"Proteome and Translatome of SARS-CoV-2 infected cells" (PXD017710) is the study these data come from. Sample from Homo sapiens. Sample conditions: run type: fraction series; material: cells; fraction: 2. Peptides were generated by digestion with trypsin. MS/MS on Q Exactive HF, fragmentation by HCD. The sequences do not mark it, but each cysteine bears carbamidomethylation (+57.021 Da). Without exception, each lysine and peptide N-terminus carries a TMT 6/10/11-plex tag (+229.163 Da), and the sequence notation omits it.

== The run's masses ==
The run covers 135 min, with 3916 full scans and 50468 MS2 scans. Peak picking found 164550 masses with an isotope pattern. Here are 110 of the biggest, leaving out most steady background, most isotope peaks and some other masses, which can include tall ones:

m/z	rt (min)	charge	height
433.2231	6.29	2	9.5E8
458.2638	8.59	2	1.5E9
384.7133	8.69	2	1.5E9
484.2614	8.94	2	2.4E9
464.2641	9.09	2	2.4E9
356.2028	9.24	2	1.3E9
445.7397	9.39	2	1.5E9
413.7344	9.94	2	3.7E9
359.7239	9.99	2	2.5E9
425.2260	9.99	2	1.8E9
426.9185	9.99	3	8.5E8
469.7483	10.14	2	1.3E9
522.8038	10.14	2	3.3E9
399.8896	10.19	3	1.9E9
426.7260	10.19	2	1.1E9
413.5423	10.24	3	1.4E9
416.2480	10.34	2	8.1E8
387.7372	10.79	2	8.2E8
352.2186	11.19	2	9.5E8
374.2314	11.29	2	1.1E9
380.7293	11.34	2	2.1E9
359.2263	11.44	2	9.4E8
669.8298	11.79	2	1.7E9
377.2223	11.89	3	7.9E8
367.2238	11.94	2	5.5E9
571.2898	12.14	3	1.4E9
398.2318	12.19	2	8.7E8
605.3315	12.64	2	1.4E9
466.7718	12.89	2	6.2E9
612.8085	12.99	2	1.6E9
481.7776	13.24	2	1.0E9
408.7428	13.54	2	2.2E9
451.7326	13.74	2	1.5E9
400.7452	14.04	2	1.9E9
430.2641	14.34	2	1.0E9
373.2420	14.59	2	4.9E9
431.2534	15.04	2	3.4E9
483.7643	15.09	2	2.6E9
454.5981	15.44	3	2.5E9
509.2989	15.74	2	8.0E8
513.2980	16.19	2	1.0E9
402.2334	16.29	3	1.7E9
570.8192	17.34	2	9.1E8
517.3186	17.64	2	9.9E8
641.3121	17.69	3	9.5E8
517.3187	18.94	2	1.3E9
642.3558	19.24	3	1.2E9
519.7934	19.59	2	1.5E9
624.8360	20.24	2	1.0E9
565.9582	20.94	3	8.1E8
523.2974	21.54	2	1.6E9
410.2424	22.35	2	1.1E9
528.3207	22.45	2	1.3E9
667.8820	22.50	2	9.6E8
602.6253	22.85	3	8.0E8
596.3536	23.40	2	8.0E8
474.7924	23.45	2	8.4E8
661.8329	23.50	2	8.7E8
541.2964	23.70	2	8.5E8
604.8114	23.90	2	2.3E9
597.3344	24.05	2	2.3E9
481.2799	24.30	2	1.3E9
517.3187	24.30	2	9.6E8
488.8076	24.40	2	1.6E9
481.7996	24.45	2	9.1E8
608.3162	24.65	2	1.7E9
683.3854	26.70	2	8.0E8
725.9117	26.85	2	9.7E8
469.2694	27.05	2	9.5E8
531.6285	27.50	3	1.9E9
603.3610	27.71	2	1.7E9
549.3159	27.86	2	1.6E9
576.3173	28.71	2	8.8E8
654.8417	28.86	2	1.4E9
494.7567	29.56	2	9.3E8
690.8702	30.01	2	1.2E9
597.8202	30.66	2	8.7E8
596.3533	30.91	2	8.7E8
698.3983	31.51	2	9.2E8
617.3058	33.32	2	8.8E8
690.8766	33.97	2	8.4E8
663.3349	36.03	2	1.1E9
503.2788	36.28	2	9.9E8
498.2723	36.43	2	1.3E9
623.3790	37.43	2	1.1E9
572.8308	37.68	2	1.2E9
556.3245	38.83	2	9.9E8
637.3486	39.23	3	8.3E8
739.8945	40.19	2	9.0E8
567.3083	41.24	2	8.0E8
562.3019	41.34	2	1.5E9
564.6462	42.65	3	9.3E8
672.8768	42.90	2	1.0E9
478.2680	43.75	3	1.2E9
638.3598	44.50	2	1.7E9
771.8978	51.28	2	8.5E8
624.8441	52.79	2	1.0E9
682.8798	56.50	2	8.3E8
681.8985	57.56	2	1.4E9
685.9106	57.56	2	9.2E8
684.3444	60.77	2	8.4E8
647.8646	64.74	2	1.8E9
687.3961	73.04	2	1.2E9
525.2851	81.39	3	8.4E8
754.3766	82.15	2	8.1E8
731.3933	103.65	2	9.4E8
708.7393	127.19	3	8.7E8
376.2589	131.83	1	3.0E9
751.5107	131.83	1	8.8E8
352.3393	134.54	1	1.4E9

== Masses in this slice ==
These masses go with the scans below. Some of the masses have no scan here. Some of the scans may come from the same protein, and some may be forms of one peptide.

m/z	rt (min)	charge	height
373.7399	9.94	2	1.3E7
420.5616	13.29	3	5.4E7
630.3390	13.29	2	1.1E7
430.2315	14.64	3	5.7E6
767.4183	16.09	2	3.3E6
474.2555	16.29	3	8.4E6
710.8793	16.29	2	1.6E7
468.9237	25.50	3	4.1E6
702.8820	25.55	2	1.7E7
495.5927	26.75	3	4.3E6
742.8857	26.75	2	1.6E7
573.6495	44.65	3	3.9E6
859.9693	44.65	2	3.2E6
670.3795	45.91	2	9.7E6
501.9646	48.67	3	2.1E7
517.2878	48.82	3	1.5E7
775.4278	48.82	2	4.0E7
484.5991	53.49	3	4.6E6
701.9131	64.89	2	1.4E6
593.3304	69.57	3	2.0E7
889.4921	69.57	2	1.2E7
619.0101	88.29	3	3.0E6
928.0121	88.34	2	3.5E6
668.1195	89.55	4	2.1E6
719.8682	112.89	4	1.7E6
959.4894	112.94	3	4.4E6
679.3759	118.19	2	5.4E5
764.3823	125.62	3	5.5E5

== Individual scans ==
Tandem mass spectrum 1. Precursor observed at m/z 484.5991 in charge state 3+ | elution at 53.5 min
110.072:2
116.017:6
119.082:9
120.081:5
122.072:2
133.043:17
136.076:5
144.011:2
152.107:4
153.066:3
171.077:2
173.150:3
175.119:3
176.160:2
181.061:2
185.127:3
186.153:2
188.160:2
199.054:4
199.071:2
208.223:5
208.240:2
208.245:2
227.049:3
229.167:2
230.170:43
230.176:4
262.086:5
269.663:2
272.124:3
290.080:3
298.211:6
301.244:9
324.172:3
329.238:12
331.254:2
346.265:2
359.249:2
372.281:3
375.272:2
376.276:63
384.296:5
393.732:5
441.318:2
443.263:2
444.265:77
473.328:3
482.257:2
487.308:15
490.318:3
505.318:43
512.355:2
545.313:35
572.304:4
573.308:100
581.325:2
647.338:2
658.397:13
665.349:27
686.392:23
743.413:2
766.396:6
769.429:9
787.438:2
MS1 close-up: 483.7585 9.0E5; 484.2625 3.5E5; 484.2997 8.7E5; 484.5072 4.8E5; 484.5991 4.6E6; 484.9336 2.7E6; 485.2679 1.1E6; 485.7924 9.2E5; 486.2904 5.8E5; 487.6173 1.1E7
Hits: {"VDELTCEK": "99%"}
Fragment matches:
133.043,immonium C(cam)
230.170,cleaved tag
262.086,TC internal
290.080,CE internal
301.244,a1
324.172,y3-H2O++
329.238,b1
359.249,y1-NH3
376.276,y1
444.265,b2
487.308,y2-H2O
505.318,y2
545.313,a3
573.308,b3
647.338,y3-H2O
658.397,a4
665.349,y3
686.392,b4
766.396,y4
769.429,b5-H2O
787.438,b5

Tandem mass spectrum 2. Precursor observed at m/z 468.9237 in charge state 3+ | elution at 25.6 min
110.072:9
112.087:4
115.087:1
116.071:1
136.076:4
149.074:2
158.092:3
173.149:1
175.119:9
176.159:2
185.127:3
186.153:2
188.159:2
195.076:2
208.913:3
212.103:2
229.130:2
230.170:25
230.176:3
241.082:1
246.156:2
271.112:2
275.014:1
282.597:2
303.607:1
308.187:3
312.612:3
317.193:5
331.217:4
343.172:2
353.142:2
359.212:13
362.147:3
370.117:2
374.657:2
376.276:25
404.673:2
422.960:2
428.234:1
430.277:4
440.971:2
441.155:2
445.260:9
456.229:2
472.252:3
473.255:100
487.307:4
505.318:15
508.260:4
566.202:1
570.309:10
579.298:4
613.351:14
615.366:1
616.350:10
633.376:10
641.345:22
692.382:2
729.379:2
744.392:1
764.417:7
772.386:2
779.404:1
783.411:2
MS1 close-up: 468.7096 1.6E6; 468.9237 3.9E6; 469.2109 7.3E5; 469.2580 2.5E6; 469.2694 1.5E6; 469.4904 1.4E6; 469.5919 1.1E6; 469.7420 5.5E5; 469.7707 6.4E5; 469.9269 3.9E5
Hits: {"ENPAMQEK": "99%"}
Fragment matches:
212.103,NP internal
230.170,cleaved tag
308.187,y3-H2O++
317.193,y3++
331.217,a1
359.212,b1
376.276,y1
445.260,a2
456.229,b2-NH3
473.255,b2
487.307,y2-H2O
505.318,y2
570.309,b3
613.351,a4
615.366,y3-H2O
616.350,y3-NH3
633.376,y3
641.345,b4
744.392,a5
764.417,y4
772.386,b5

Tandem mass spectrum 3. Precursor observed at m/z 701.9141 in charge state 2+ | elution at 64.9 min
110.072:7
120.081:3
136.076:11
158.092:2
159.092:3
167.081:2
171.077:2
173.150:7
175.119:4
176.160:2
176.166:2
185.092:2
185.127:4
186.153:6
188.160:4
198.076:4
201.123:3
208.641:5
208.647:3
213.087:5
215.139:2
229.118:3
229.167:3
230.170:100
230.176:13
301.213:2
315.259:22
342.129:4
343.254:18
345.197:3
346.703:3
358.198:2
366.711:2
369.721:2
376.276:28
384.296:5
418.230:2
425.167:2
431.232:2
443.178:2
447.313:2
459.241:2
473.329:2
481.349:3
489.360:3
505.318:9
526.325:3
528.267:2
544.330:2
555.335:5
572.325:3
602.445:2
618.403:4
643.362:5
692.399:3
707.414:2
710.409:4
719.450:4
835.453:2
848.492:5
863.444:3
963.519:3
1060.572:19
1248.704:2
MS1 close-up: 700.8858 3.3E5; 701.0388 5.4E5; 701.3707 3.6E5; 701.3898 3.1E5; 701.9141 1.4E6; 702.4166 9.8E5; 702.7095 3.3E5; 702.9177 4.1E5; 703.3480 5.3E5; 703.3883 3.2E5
Hits: {"IPDETLEK": "99%"}
Fragment matches:
230.170,cleaved tag
315.259,a1
342.129,PDE internal
343.254,b1
376.276,y1
443.178,PDET internal
505.318,y2
555.335,b3
618.403,y3
719.450,y4
848.492,y5
963.519,y6
1060.572,y7

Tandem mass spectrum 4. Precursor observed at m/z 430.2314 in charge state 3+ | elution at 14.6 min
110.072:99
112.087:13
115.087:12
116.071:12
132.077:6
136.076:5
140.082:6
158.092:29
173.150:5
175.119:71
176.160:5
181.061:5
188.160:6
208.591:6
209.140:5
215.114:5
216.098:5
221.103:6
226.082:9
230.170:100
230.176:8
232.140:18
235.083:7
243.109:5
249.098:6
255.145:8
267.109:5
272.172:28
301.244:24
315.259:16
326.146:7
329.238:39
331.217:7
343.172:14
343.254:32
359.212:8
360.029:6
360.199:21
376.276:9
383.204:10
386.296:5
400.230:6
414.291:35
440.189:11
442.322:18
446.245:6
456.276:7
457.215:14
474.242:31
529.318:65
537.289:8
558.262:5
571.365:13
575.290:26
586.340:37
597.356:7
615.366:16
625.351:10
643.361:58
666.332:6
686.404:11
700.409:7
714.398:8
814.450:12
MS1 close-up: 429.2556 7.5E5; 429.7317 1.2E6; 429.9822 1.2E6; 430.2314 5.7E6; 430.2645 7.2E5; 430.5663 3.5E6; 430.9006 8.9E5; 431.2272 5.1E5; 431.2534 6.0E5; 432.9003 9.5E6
Hits: {"LADGGATNQGR": "99%"}
Fragment matches:
112.087,immonium R-NH3
158.092,y1-NH3
175.119,y1
215.114,y2-NH3
216.098,TN internal
230.170,cleaved tag
232.140,y2
243.109,NQ internal
315.259,a1
343.172,y3-NH3
343.254,b1
360.199,y3
386.296,a2
414.291,b2
457.215,y4-NH3
474.242,y4
529.318,b3
558.262,y5-NH3
575.290,y5
586.340,b4
615.366,a5
625.351,b5-H2O
643.361,b5
686.404,a6
714.398,b6

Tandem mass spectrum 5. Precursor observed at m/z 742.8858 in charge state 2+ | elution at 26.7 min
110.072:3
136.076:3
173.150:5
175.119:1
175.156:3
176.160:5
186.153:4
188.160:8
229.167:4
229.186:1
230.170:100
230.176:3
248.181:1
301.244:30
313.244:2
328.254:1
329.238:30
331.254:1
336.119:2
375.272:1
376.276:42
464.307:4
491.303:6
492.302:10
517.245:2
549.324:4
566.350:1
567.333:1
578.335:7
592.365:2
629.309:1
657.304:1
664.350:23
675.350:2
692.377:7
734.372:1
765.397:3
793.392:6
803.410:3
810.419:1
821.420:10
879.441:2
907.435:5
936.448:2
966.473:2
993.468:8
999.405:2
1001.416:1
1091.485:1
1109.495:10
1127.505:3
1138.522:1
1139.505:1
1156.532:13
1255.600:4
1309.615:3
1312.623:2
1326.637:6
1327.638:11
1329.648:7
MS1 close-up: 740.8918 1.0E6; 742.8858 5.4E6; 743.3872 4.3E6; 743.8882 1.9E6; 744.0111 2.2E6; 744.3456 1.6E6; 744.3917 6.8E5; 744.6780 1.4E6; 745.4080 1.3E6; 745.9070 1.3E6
Hits: {"VYGDENSDK": "99%"}
Fragment matches:
136.076,immonium Y
230.170,cleaved tag
301.244,a1
329.238,b1
336.119,YGD internal
376.276,y1
464.307,a2
491.303,y2
492.302,b2
549.324,b3
578.335,y3
664.350,b4
675.350,y4-NH3
692.377,y4
734.372,p-NH3++
765.397,a5
793.392,b5
803.410,y5-H2O
821.420,y5
879.441,a6
907.435,b6
936.448,y6
993.468,y7
1091.485,b8-H2O
1109.495,b8
1138.522,y8-H2O
1139.505,y8-NH3
1156.532,y8

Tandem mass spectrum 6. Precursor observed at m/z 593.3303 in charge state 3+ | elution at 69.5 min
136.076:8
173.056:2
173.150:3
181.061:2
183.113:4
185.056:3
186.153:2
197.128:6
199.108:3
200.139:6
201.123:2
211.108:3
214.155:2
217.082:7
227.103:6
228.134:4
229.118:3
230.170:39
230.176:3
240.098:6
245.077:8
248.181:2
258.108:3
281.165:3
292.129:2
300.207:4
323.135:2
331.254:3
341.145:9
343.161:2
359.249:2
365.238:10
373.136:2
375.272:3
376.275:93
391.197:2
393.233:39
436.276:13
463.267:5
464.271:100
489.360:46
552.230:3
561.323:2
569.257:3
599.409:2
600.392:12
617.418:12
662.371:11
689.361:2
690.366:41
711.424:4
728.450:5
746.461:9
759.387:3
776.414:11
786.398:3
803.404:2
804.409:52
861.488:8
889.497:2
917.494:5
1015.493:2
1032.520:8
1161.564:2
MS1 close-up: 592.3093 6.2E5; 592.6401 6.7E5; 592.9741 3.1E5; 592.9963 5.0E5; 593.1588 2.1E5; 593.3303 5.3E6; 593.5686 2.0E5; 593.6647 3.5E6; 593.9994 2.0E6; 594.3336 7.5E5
Hits: {"YAPENLDEQIK": "99%"}
Fragment matches:
136.076,immonium Y
199.108,PE-CO internal
200.139,NL-CO internal
201.123,LD-CO internal
217.082,DE-CO internal
227.103,PE internal
228.134,NL internal
229.118,LD internal
230.170,cleaved tag
240.098,EQ-H2O internal
245.077,DE internal
258.108,EQ internal
323.135,PEN-H2O internal
341.145,PEN internal
343.161,NLD internal
359.249,y1-NH3
365.238,a1
373.136,DEQ internal
376.275,y1
393.233,b1
436.276,a2
464.271,b2
489.360,y2
561.323,b3
569.257,PENLD internal
599.409,y3-H2O
600.392,y3-NH3
617.418,y3
662.371,a4
690.366,b4
728.450,y4-H2O
746.461,y4
776.414,a5
786.398,b5-H2O
804.409,b5
861.488,y5
889.497,a6
917.494,b6
1015.493,b7-NH3
1032.520,b7
1161.564,b8

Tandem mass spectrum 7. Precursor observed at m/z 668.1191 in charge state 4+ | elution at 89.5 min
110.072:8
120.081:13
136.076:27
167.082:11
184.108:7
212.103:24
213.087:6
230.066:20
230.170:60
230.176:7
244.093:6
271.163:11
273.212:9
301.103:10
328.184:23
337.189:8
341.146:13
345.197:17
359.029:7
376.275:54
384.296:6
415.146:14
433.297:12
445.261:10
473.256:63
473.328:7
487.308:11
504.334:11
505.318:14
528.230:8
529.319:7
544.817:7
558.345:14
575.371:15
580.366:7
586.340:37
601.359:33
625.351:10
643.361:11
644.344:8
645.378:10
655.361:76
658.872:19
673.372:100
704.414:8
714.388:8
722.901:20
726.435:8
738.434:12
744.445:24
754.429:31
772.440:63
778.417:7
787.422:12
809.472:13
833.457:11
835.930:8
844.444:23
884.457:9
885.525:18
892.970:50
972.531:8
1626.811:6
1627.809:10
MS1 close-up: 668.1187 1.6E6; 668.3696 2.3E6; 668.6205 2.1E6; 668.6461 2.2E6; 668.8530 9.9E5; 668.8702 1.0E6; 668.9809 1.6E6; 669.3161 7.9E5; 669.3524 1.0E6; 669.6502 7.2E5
Hits: {"DQISVLPNEQDLVREEAQK": "99%"}
Fragment matches:
184.108,PN-CO internal
212.103,PN internal
230.170,cleaved tag
244.093,NE internal
328.184,DLV internal
341.146,PNE internal
345.197,b1
376.275,y1
445.261,a2
473.256,b2
487.308,y2-NH3
504.334,y2
544.817,y7++
558.345,a3
575.371,y3
586.340,b3
601.359,y8++
645.378,a4
655.361,b4-H2O
658.872,y9++
673.372,b4
704.414,y4
714.388,y10-NH3++
722.901,y10++
744.445,a5
754.429,b5-H2O
772.440,b5
778.417,y11-H2O++
787.422,y11++
833.457,y5
835.930,y12-NH3++
844.444,y12++
884.457,y13-NH3++
885.525,b6
892.970,y13++
972.531,y6-NH3

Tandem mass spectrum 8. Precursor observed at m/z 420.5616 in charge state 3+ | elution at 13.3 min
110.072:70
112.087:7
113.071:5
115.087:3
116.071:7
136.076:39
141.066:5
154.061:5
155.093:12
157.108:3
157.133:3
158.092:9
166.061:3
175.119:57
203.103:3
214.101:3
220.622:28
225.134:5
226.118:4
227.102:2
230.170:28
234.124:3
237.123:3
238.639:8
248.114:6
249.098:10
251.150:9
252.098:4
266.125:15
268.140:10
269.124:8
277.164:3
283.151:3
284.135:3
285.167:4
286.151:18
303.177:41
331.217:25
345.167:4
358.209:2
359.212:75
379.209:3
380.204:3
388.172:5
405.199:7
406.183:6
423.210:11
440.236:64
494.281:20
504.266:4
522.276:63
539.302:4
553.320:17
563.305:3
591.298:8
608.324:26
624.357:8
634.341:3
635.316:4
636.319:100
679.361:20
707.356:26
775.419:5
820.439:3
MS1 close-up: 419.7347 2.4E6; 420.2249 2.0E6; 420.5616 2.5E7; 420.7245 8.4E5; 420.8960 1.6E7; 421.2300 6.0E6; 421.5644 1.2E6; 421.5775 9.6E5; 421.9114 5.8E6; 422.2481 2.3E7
Hits: {"EYNALHQR": "99%"}
Fragment matches:
110.072,immonium H
112.087,immonium R-NH3
136.076,immonium Y
157.108,y1-H2O
158.092,y1-NH3
175.119,y1
220.622,y3++
230.170,cleaved tag
251.150,LH internal
266.125,HQ internal
277.164,y4++
285.167,y2-H2O
286.151,y2-NH3
303.177,y2
331.217,a1
359.212,b1
379.209,LHQ internal
423.210,y3-NH3
440.236,y3
494.281,a2
504.266,b2-H2O
522.276,b2
553.320,y4
608.324,a3
624.357,y5
636.319,b3
679.361,a4
707.356,b4
820.439,b5

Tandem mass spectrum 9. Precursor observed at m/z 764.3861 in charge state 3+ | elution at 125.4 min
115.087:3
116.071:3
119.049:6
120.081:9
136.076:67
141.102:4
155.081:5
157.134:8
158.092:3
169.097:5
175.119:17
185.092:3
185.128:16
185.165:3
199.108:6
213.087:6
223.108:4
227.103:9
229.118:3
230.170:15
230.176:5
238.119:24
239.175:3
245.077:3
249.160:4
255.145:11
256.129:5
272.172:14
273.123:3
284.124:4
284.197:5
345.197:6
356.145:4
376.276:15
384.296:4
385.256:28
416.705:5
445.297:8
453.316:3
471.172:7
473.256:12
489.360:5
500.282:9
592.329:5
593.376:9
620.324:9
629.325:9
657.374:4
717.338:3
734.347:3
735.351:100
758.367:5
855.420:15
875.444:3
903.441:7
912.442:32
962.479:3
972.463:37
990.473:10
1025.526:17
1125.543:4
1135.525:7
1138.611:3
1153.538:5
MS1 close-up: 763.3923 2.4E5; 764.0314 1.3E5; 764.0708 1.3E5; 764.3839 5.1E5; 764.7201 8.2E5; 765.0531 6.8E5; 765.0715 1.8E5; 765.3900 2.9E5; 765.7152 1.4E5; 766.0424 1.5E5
Hits: {"DQFDPASYIIGPEEDLPR": "99%"}
Fragment matches:
120.081,immonium F
136.076,immonium Y
141.102,PA-CO internal
155.081,GP internal
158.092,y1-NH3
169.097,PA internal
175.119,y1
185.092,DP-CO internal
199.108,PE-CO internal
213.087,DP internal
227.103,PE internal
229.118,DL internal
230.170,cleaved tag
238.119,PAS-H2O internal
245.077,ED internal
255.145,y2-NH3
256.129,PAS internal
272.172,y2
284.124,DPA internal
284.197,IIG internal
345.197,b1
356.145,PEE internal
385.256,y3
471.172,PEED internal
473.256,b2
500.282,y4
592.329,a3
620.324,b3
629.325,y5
717.338,b4-H2O
735.351,b4
758.367,y6
855.420,y7
875.444,a6
903.441,b6
912.442,y8
962.479,a7
972.463,b7-H2O
990.473,b7
1025.526,y9
1125.543,a8
1135.525,b8-H2O
1138.611,y10
1153.538,b8

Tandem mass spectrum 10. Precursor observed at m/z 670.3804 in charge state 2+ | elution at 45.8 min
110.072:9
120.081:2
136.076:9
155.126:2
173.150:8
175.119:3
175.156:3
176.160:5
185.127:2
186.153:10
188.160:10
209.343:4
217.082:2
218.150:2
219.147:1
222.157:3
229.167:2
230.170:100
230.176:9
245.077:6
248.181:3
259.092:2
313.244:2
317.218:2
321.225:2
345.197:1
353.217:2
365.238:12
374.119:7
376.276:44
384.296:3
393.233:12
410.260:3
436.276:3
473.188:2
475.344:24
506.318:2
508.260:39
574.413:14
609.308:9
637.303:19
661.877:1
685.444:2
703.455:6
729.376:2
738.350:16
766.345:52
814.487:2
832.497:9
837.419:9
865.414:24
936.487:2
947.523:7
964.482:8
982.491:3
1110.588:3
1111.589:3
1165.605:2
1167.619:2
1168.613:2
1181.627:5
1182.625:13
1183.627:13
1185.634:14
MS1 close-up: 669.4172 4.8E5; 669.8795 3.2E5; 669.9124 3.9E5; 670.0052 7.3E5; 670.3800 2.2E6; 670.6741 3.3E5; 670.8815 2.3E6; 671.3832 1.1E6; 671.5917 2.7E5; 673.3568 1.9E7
Hits: {"YDEEVVK": "99%"}
Fragment matches:
136.076,immonium Y
217.082,DE-CO internal
230.170,cleaved tag
245.077,DE internal
259.092,EE internal
365.238,a1
374.119,DEE internal
376.276,y1
393.233,b1
473.188,DEEV internal
475.344,y2
508.260,b2
574.413,y3
609.308,a3
637.303,b3
685.444,y4-H2O
703.455,y4
738.350,a4
766.345,b4
814.487,y5-H2O
832.497,y5
837.419,a5
865.414,b5
936.487,a6
947.523,y6
964.482,b6

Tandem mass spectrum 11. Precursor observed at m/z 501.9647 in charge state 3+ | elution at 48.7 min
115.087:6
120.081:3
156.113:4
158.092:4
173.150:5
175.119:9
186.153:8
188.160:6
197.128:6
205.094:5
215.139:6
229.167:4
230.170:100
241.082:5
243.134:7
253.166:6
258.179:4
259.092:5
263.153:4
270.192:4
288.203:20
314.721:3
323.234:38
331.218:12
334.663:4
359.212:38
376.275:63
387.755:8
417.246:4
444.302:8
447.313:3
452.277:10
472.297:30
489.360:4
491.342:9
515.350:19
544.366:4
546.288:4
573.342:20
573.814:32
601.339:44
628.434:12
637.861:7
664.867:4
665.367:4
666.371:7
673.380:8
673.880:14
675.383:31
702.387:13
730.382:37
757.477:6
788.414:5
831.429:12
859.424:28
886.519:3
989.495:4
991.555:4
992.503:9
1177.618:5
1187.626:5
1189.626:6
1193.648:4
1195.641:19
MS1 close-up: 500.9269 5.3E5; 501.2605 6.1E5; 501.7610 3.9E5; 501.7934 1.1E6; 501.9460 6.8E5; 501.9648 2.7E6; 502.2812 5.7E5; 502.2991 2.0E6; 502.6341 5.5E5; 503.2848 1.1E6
Hits: {"ELEEELRK": "95%"}
Fragment matches:
215.139,LE-CO internal
230.170,cleaved tag
241.082,EE-H2O internal
243.134,LE internal
258.179,y2-NH3++
259.092,EE internal
270.192,LR internal
314.721,y3-NH3++
323.234,y3++
331.218,a1
359.212,b1
376.275,y1
387.755,y4++
444.302,a2
452.277,y5++
472.297,b2
515.350,y2-NH3
573.342,y7++
601.339,b3
628.434,y3-NH3
702.387,a4
730.382,b4
757.477,y4-NH3
831.429,a5
859.424,b5
886.519,y5-NH3

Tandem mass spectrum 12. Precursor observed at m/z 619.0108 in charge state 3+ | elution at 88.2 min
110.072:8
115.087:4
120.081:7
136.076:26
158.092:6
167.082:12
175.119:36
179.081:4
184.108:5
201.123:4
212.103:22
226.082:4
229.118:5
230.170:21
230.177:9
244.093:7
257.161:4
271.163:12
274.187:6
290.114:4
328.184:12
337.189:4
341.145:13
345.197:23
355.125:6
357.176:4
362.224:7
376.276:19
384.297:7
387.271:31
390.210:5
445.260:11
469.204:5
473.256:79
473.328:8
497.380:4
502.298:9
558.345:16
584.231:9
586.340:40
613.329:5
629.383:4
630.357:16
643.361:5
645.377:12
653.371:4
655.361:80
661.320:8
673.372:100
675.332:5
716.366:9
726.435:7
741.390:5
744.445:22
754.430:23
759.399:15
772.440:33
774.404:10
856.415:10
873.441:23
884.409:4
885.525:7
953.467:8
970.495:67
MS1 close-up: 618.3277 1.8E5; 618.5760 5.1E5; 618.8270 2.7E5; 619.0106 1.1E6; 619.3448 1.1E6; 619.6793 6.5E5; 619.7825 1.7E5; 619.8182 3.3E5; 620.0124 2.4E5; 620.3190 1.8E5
Relative to scan 7, the neutral mass is about 814.44 Da lighter. Recurring here: that scan's b1, b2, b3, b4, b5 and b6.
Hits: {"DQISVLPNEQDLVR": "99%"}
Fragment matches:
158.092,y1-NH3
175.119,y1
184.108,PN-CO internal
201.123,IS internal
212.103,PN internal
226.082,NE-H2O internal
229.118,DL internal
230.170,cleaved tag
244.093,NE internal
257.161,y2-NH3
274.187,y2
328.184,DLV internal
341.145,PNE internal
345.197,b1
357.176,QDL internal
387.271,y3
445.260,a2
469.204,PNEQ internal
473.256,b2
502.298,y4
558.345,a3
584.231,PNEQD internal
586.340,b3
613.329,p-NH3+++
630.357,y5
645.377,a4
655.361,b4-H2O
673.372,b4
741.390,y6-H2O
744.445,a5
754.430,b5-H2O
759.399,y6
772.440,b5
856.415,y7-NH3
873.441,y7
885.525,b6
953.467,y8-NH3
970.495,y8

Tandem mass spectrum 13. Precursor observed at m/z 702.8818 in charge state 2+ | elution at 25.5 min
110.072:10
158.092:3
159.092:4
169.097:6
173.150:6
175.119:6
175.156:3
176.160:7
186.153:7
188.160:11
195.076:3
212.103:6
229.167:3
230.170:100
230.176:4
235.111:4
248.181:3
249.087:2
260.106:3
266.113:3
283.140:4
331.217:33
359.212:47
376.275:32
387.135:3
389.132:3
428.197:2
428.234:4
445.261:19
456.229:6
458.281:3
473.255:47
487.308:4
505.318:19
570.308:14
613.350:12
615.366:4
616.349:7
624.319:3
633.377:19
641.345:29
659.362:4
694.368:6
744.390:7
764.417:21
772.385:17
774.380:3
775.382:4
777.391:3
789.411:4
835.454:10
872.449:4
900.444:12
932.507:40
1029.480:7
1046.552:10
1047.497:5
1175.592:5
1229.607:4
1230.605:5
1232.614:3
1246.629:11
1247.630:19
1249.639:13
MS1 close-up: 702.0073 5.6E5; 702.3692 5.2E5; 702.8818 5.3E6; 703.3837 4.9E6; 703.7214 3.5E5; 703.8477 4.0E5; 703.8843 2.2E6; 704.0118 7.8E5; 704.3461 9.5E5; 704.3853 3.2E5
Same neutral mass as scan 2, at another charge and at about the same time. Shared peaks include scan 2's b2, b3, b4, b5, y1, y2, y3 and y4.
Hits: {"ENPAMQEK": "99%"}
Fragment matches:
169.097,PA internal
212.103,NP internal
230.170,cleaved tag
260.106,MQ internal
283.140,NPA internal
331.217,a1
359.212,b1
376.275,y1
428.197,PAMQ internal
445.261,a2
456.229,b2-NH3
473.255,b2
487.308,y2-H2O
505.318,y2
570.308,b3
613.350,a4
615.366,y3-H2O
616.349,y3-NH3
624.319,b4-NH3
633.377,y3
641.345,b4
694.368,p-NH3++
744.390,a5
764.417,y4
772.385,b5
835.454,y5
872.449,a6
900.444,b6
932.507,y6
1029.480,b7
1046.552,y7

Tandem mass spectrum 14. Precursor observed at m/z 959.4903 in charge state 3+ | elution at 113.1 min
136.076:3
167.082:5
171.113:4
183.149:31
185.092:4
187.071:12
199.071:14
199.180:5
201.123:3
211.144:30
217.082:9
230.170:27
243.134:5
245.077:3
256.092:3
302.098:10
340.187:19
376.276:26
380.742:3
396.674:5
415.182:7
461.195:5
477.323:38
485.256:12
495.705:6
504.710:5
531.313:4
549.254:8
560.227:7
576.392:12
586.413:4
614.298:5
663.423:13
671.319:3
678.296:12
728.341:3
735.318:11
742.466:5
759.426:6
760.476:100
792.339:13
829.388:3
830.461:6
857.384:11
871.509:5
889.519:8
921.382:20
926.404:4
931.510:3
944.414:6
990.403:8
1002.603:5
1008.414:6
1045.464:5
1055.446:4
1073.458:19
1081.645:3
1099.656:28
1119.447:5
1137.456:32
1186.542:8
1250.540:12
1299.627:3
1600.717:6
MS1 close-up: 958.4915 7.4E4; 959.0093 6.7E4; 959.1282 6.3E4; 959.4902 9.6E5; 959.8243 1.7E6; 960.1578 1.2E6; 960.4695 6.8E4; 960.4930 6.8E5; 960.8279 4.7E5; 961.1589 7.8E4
Hits: {"M(ox)GDEGGESELLGEDLPLEPSVTK": "99%"}
Fragment matches:
167.082,PS-H2O internal
171.113,LG internal
183.149,LP-CO internal
185.092,PS internal
187.071,EG internal
199.071,ES-H2O internal
201.123,VT internal
211.144,LP internal
217.082,ES internal
230.170,cleaved tag
243.134,EL internal
245.077,DE internal
302.098,GDE internal
340.187,PLE internal
376.276,y1
380.742,y5++
415.182,LGED internal
477.323,y2
485.256,b3-CH4SO
549.254,b3
576.392,y3
614.298,b4-CH4SO
663.423,y4
671.319,b5-CH4SO
678.296,b4
728.341,b6-CH4SO
735.318,b5
742.466,y5-H2O
760.476,y5
792.339,b6
857.384,b7-CH4SO
871.509,y6-H2O
889.519,y6
921.382,b7
944.414,b8-CH4SO
990.403,b8-H2O
1002.603,y7
1008.414,b8
1073.458,b9-CH4SO
1081.645,y8-H2O
1099.656,y8
1119.447,b9-H2O
1137.456,b9
1186.542,b10-CH4SO
1250.540,b10
1299.627,b11-CH4SO
1600.717,b14-CH4SO

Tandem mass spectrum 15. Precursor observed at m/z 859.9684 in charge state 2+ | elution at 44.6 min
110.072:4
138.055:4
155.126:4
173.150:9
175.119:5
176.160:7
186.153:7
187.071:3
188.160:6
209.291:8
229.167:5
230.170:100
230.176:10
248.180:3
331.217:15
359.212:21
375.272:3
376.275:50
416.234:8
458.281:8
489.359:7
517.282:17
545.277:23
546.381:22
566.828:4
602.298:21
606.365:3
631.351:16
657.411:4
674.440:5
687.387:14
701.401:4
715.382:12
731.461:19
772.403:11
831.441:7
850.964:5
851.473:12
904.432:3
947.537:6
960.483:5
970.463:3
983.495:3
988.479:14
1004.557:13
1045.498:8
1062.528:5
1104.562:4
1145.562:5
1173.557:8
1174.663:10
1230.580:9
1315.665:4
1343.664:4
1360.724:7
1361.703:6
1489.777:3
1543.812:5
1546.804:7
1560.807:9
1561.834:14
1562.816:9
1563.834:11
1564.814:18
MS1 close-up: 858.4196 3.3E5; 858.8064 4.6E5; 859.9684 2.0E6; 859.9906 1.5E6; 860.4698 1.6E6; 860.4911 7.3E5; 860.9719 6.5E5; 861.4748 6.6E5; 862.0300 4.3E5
Hits: {"EGEGLGSEGQGIK": "99%"}
Fragment matches:
187.071,GE internal
230.170,cleaved tag
331.217,a1
359.212,b1
376.275,y1
416.234,b2
489.359,y2
517.282,a3
545.277,b3
546.381,y3
602.298,b4
657.411,y4-NH3
674.440,y4
687.387,a5
715.382,b5
731.461,y5
772.403,b6
850.964,p-H2O++
947.537,y7
960.483,a8
970.463,b8-H2O
988.479,b8
1004.557,y8
1045.498,b9
1145.562,a10
1173.557,b10
1174.663,y10
1230.580,b11
1315.665,a12
1343.664,b12
1360.724,y12

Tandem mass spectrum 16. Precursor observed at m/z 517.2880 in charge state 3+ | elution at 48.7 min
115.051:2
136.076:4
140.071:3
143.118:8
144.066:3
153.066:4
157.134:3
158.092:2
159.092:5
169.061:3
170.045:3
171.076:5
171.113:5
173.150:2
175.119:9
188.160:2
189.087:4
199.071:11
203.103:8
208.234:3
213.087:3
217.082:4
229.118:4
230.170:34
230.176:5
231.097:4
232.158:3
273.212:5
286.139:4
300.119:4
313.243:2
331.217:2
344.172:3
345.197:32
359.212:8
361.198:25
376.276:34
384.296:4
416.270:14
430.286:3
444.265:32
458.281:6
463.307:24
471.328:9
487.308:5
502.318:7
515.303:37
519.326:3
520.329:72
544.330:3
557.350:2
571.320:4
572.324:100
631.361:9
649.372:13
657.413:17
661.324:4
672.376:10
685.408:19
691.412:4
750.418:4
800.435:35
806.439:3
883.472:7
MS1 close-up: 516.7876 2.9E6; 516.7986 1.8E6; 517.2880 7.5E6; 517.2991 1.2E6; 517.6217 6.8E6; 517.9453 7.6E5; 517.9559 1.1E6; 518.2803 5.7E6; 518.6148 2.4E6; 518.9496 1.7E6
Hits: {"DVAGLDTEGSK": "99%"}
Fragment matches:
143.118,VA-CO internal
171.113,VA internal
189.087,DT-CO internal
199.071,DT-H2O internal
203.103,TE-CO internal
213.087,TE-H2O internal
217.082,DT internal
229.118,LD internal
230.170,cleaved tag
231.097,TE internal
232.158,y2++
286.139,GLD internal
345.197,b1
376.276,y1
416.270,a2
444.265,b2
463.307,y2
487.308,a3
502.318,y3-H2O
515.303,b3
520.329,y3
544.330,a4
572.324,b4
631.361,y4-H2O
649.372,y4
657.413,a5
685.408,b5
750.418,y5
800.435,b6
883.472,b7-H2O

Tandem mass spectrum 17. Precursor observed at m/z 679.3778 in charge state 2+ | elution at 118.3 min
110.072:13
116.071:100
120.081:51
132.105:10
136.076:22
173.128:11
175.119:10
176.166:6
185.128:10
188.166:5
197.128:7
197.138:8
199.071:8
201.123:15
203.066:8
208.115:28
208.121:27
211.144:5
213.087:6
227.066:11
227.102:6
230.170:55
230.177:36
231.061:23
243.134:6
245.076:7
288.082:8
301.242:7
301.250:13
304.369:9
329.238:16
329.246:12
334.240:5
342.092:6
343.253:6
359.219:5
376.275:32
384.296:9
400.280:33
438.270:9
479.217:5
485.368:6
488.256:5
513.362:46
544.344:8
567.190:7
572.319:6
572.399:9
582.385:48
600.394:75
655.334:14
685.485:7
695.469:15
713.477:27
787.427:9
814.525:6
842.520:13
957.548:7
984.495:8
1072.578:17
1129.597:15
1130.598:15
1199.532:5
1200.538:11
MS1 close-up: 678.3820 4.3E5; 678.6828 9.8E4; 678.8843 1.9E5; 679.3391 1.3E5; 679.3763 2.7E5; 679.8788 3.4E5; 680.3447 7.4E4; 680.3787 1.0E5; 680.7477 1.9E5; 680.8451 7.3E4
Hits: {"VALSLEDDGLP": "99%"}
Fragment matches:
116.071,y1
173.128,LS-CO internal
185.128,AL internal
201.123,LS internal
203.066,DD-CO internal
211.144,y2-H2O
227.066,ED-H2O internal
230.170,cleaved tag
231.061,DD internal
243.134,LE internal
245.076,ED internal
288.082,DDG internal
301.242,a1
329.238,b1
400.280,b2
485.368,a3
513.362,b3
572.399,a4
582.385,b4-H2O
600.394,b4
685.485,a5
695.469,b5-H2O
713.477,b5
814.525,a6
842.520,b6
957.548,b7
1072.578,b8
1129.597,b9
1130.598,b9 isotope

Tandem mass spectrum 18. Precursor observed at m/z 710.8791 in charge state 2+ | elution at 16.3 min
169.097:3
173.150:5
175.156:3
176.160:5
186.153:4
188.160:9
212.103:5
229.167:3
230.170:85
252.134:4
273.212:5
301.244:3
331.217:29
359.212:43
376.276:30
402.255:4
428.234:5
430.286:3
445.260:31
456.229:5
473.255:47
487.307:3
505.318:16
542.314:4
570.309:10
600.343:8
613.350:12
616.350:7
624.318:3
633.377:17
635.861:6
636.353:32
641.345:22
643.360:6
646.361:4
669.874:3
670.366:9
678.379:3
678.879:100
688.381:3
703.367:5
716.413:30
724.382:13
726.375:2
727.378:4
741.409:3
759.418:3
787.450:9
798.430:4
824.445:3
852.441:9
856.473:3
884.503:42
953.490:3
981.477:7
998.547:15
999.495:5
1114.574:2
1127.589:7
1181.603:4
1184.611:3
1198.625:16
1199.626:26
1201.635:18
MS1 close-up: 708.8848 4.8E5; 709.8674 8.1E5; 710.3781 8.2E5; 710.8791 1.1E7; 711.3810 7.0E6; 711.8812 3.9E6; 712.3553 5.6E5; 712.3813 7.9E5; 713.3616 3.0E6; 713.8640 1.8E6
Relative to scan 2, this peptide measures about 15.99 Da heavier. Recurring here: scan 2's b1, b2, b3, b4, y1, y2 and y3.
Hits: {"ENPAM(ox)QEK": "99%"}
Fragment matches:
230.170,cleaved tag
331.217,a1
359.212,b1
376.276,y1
445.260,a2
456.229,b2-NH3
473.255,b2
487.307,y2-H2O
505.318,y2
542.314,a3
570.309,b3
613.350,a4
616.350,y3-NH3
624.318,b4-NH3
633.377,y3
641.345,b4
678.879,p-CH4SO++
716.413,y4-CH4SO
724.382,b5-CH4SO
787.450,y5-CH4SO
852.441,b6-CH4SO
884.503,y6-CH4SO
981.477,b7-CH4SO
998.547,y7-CH4SO

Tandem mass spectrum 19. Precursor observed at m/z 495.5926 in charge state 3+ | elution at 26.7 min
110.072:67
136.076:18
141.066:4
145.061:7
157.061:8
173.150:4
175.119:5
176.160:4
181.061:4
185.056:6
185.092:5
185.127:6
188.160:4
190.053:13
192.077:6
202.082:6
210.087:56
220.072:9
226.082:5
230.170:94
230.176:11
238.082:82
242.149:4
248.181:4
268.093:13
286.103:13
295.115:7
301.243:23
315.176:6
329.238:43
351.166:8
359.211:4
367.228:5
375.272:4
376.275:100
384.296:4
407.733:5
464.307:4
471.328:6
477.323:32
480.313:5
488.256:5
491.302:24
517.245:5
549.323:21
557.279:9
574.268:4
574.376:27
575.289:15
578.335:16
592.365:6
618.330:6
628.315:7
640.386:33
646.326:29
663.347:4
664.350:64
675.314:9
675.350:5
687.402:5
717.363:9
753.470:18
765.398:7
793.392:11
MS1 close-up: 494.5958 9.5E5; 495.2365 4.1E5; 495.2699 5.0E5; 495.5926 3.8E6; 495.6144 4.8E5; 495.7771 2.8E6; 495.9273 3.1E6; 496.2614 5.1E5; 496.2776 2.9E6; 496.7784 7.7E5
The same neutral mass as scan 5, in a different charge state and at about the same time. Recurring here: that scan's b1, b3, b4, b5, y1, y2 and y3.
Hits: {"VYGDENSDK": "99%"}
Fragment matches:
136.076,immonium Y
230.170,cleaved tag
301.243,a1
329.238,b1
376.275,y1
464.307,a2
491.302,y2
549.323,b3
578.335,y3
664.350,b4
675.350,y4-NH3
765.398,a5
793.392,b5

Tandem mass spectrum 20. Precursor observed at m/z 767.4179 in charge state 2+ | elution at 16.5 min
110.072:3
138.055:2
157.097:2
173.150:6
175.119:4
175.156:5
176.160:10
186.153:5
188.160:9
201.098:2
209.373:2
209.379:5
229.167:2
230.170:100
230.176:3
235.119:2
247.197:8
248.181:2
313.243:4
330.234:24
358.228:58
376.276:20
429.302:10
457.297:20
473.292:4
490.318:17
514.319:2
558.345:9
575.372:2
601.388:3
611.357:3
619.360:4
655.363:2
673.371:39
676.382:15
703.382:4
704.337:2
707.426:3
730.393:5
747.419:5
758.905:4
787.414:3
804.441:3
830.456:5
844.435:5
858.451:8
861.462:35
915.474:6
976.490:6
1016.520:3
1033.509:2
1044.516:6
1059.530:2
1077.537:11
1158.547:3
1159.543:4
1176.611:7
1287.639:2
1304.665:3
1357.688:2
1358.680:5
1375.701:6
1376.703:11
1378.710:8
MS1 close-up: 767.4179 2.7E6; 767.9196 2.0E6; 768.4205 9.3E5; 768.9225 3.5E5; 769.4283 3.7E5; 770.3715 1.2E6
Hits: {"QVTN(deam)GQGENK": "99%"}
Fragment matches:
230.170,cleaved tag
330.234,a1
358.228,b1
376.276,y1
429.302,a2
457.297,b2
473.292,y2-NH3
490.318,y2
558.345,b3
619.360,y3
655.363,b4-H2O
673.371,b4
676.382,y4
730.393,b5
758.905,p-NH3++
787.414,y5-NH3
804.441,y5
830.456,a6
844.435,y6-NH3
858.451,b6
861.462,y6
915.474,b7
976.490,y7
1016.520,a8
1044.516,b8
1059.530,y8-H2O
1077.537,y8
1158.547,b9
1159.543,b9 isotope
1176.611,y9

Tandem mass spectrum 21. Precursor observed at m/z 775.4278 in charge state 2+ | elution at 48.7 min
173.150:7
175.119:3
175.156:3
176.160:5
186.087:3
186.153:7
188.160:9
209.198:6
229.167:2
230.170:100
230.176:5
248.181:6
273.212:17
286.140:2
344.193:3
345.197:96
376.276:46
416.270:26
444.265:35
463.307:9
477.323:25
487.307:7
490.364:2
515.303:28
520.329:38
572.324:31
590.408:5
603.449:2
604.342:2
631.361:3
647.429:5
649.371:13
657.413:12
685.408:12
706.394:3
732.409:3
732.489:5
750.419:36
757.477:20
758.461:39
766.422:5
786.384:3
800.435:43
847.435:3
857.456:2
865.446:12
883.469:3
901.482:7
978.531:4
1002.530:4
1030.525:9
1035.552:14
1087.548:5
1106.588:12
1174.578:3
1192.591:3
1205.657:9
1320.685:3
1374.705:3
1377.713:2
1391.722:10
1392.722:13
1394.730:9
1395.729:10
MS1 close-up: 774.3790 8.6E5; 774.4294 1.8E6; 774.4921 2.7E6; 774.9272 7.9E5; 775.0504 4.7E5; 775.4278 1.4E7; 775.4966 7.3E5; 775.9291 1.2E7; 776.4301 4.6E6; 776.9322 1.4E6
Same neutral mass as scan 16, at another charge and at about the same time. Recurring here: that scan's b4, b5, b6, y1, y2, y3, y4 and y5.
Hits: {"DVAGLDTEGSK": "99%"}
Fragment matches:
230.170,cleaved tag
286.140,GLD internal
345.197,b1
376.276,y1
416.270,a2
444.265,b2
463.307,y2
487.307,a3
515.303,b3
520.329,y3
572.324,b4
631.361,y4-H2O
649.371,y4
657.413,a5
685.408,b5
732.409,y5-H2O
750.419,y5
766.422,p-H2O++
800.435,b6
847.435,y6-H2O
865.446,y6
883.469,b7-H2O
901.482,b7
978.531,y7
1002.530,a8
1030.525,b8
1035.552,y8
1087.548,b9
1106.588,y9
1174.578,b10
1205.657,y10

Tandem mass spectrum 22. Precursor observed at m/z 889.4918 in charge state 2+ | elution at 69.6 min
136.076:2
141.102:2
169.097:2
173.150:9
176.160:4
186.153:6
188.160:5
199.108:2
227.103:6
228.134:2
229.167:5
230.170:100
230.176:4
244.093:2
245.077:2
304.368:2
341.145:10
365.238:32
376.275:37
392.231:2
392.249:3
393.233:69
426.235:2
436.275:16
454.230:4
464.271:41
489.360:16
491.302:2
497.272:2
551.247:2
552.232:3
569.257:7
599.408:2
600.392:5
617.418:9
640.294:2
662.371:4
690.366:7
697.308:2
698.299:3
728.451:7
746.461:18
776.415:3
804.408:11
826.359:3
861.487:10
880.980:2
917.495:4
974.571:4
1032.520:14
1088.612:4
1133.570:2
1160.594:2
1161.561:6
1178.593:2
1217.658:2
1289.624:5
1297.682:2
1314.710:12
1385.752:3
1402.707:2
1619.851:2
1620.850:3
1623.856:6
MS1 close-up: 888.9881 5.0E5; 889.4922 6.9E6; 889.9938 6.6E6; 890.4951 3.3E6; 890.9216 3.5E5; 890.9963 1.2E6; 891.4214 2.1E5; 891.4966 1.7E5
The same neutral mass as scan 6, at another charge and at about the same time. Recurring here: scan 6's b6, b7, b8, y1, y2, y3, y4 and y5.
Hits: {"YAPENLDEQIK": "99%"}
Fragment matches:
136.076,immonium Y
141.102,AP-CO internal
169.097,AP internal
199.108,PE-CO internal
227.103,PE internal
228.134,NL internal
230.170,cleaved tag
244.093,EN internal
245.077,DE internal
341.145,PEN internal
365.238,a1
376.275,y1
393.233,b1
436.275,a2
454.230,PENL internal
464.271,b2
489.360,y2
569.257,PENLD internal
599.408,y3-H2O
600.392,y3-NH3
617.418,y3
662.371,a4
690.366,b4
698.299,PENLDE internal
728.451,y4-H2O
746.461,y4
776.415,a5
804.408,b5
861.487,y5
880.980,p-NH3++
917.495,b6
974.571,y6
1032.520,b7
1088.612,y7
1133.570,a8
1161.561,b8
1217.658,y8
1289.624,b9
1297.682,y9-NH3
1314.710,y9
1385.752,y10
1402.707,b10

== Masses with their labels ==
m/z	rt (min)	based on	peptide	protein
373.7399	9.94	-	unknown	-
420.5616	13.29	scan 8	EYNALHQR	SPAG9 (or a close relative)
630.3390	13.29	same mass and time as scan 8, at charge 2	EYNALHQR	SPAG9 (or a close relative)
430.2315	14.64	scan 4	LADGGATNQGR	LGALS3BP
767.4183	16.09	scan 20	QVTN(deam)GQGENK	SPAG9
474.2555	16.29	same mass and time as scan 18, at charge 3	ENPAM(ox)QEK	SPAG9
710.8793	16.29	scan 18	ENPAM(ox)QEK	SPAG9
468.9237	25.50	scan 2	ENPAMQEK	SPAG9
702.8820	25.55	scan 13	ENPAMQEK	SPAG9
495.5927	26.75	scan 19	VYGDENSDK	SPAG9
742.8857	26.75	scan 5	VYGDENSDK	SPAG9
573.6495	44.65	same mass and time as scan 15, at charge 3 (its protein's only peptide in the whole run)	EGEGLGSEGQGIK	SUGP1 (rests on one peptide)
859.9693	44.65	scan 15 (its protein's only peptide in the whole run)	EGEGLGSEGQGIK	SUGP1 (rests on one peptide)
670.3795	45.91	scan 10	YDEEVVK	SPAG9 (or a close relative)
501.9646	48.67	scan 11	ELEEELRK	SPAG9
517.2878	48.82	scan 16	DVAGLDTEGSK	SPAG9
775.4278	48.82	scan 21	DVAGLDTEGSK	SPAG9
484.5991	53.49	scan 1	VDELTCEK	SPAG9
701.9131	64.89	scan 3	IPDETLEK	ACAD9
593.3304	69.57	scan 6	YAPENLDEQIK	ACAD9
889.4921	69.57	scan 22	YAPENLDEQIK	ACAD9
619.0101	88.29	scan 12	DQISVLPNEQDLVR	SPAG9
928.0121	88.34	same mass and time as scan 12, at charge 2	DQISVLPNEQDLVR	SPAG9
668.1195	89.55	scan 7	DQISVLPNEQDLVREEAQK	SPAG9
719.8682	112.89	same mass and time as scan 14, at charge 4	M(ox)GDEGGESELLGEDLPLEPSVTK	SPAG9
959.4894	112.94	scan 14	M(ox)GDEGGESELLGEDLPLEPSVTK	SPAG9
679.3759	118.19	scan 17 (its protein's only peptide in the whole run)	VALSLEDDGLP	LRP8 (rests on one peptide)
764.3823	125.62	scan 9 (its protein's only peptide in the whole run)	DQFDPASYIIGPEEDLPR	GATAD1 (rests on one peptide)

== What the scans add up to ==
- Scans 1, 2, 5, 7, 8, 10, 11, 12, 13, 14, 16, 18, 19, 20 and 21: 11 peptides of C-Jun-amino-terminal kinase-interacting protein 4 (SPAG9, O60271). These scans cover residues 42-48, 155-162, 438-445, 468-475, 540-547, 656-665, 715-725, 946-964, 1192-1200 and 1283-1305 of its 1321 residues. 2 of the peptides could also come from a close relative.
- Scans 3, 6 and 22: 2 peptides of Complex I assembly factor ACAD9, mitochondrial (ACAD9, Q9H845). These scans cover residues 93-100 and 589-599 of its 621 residues.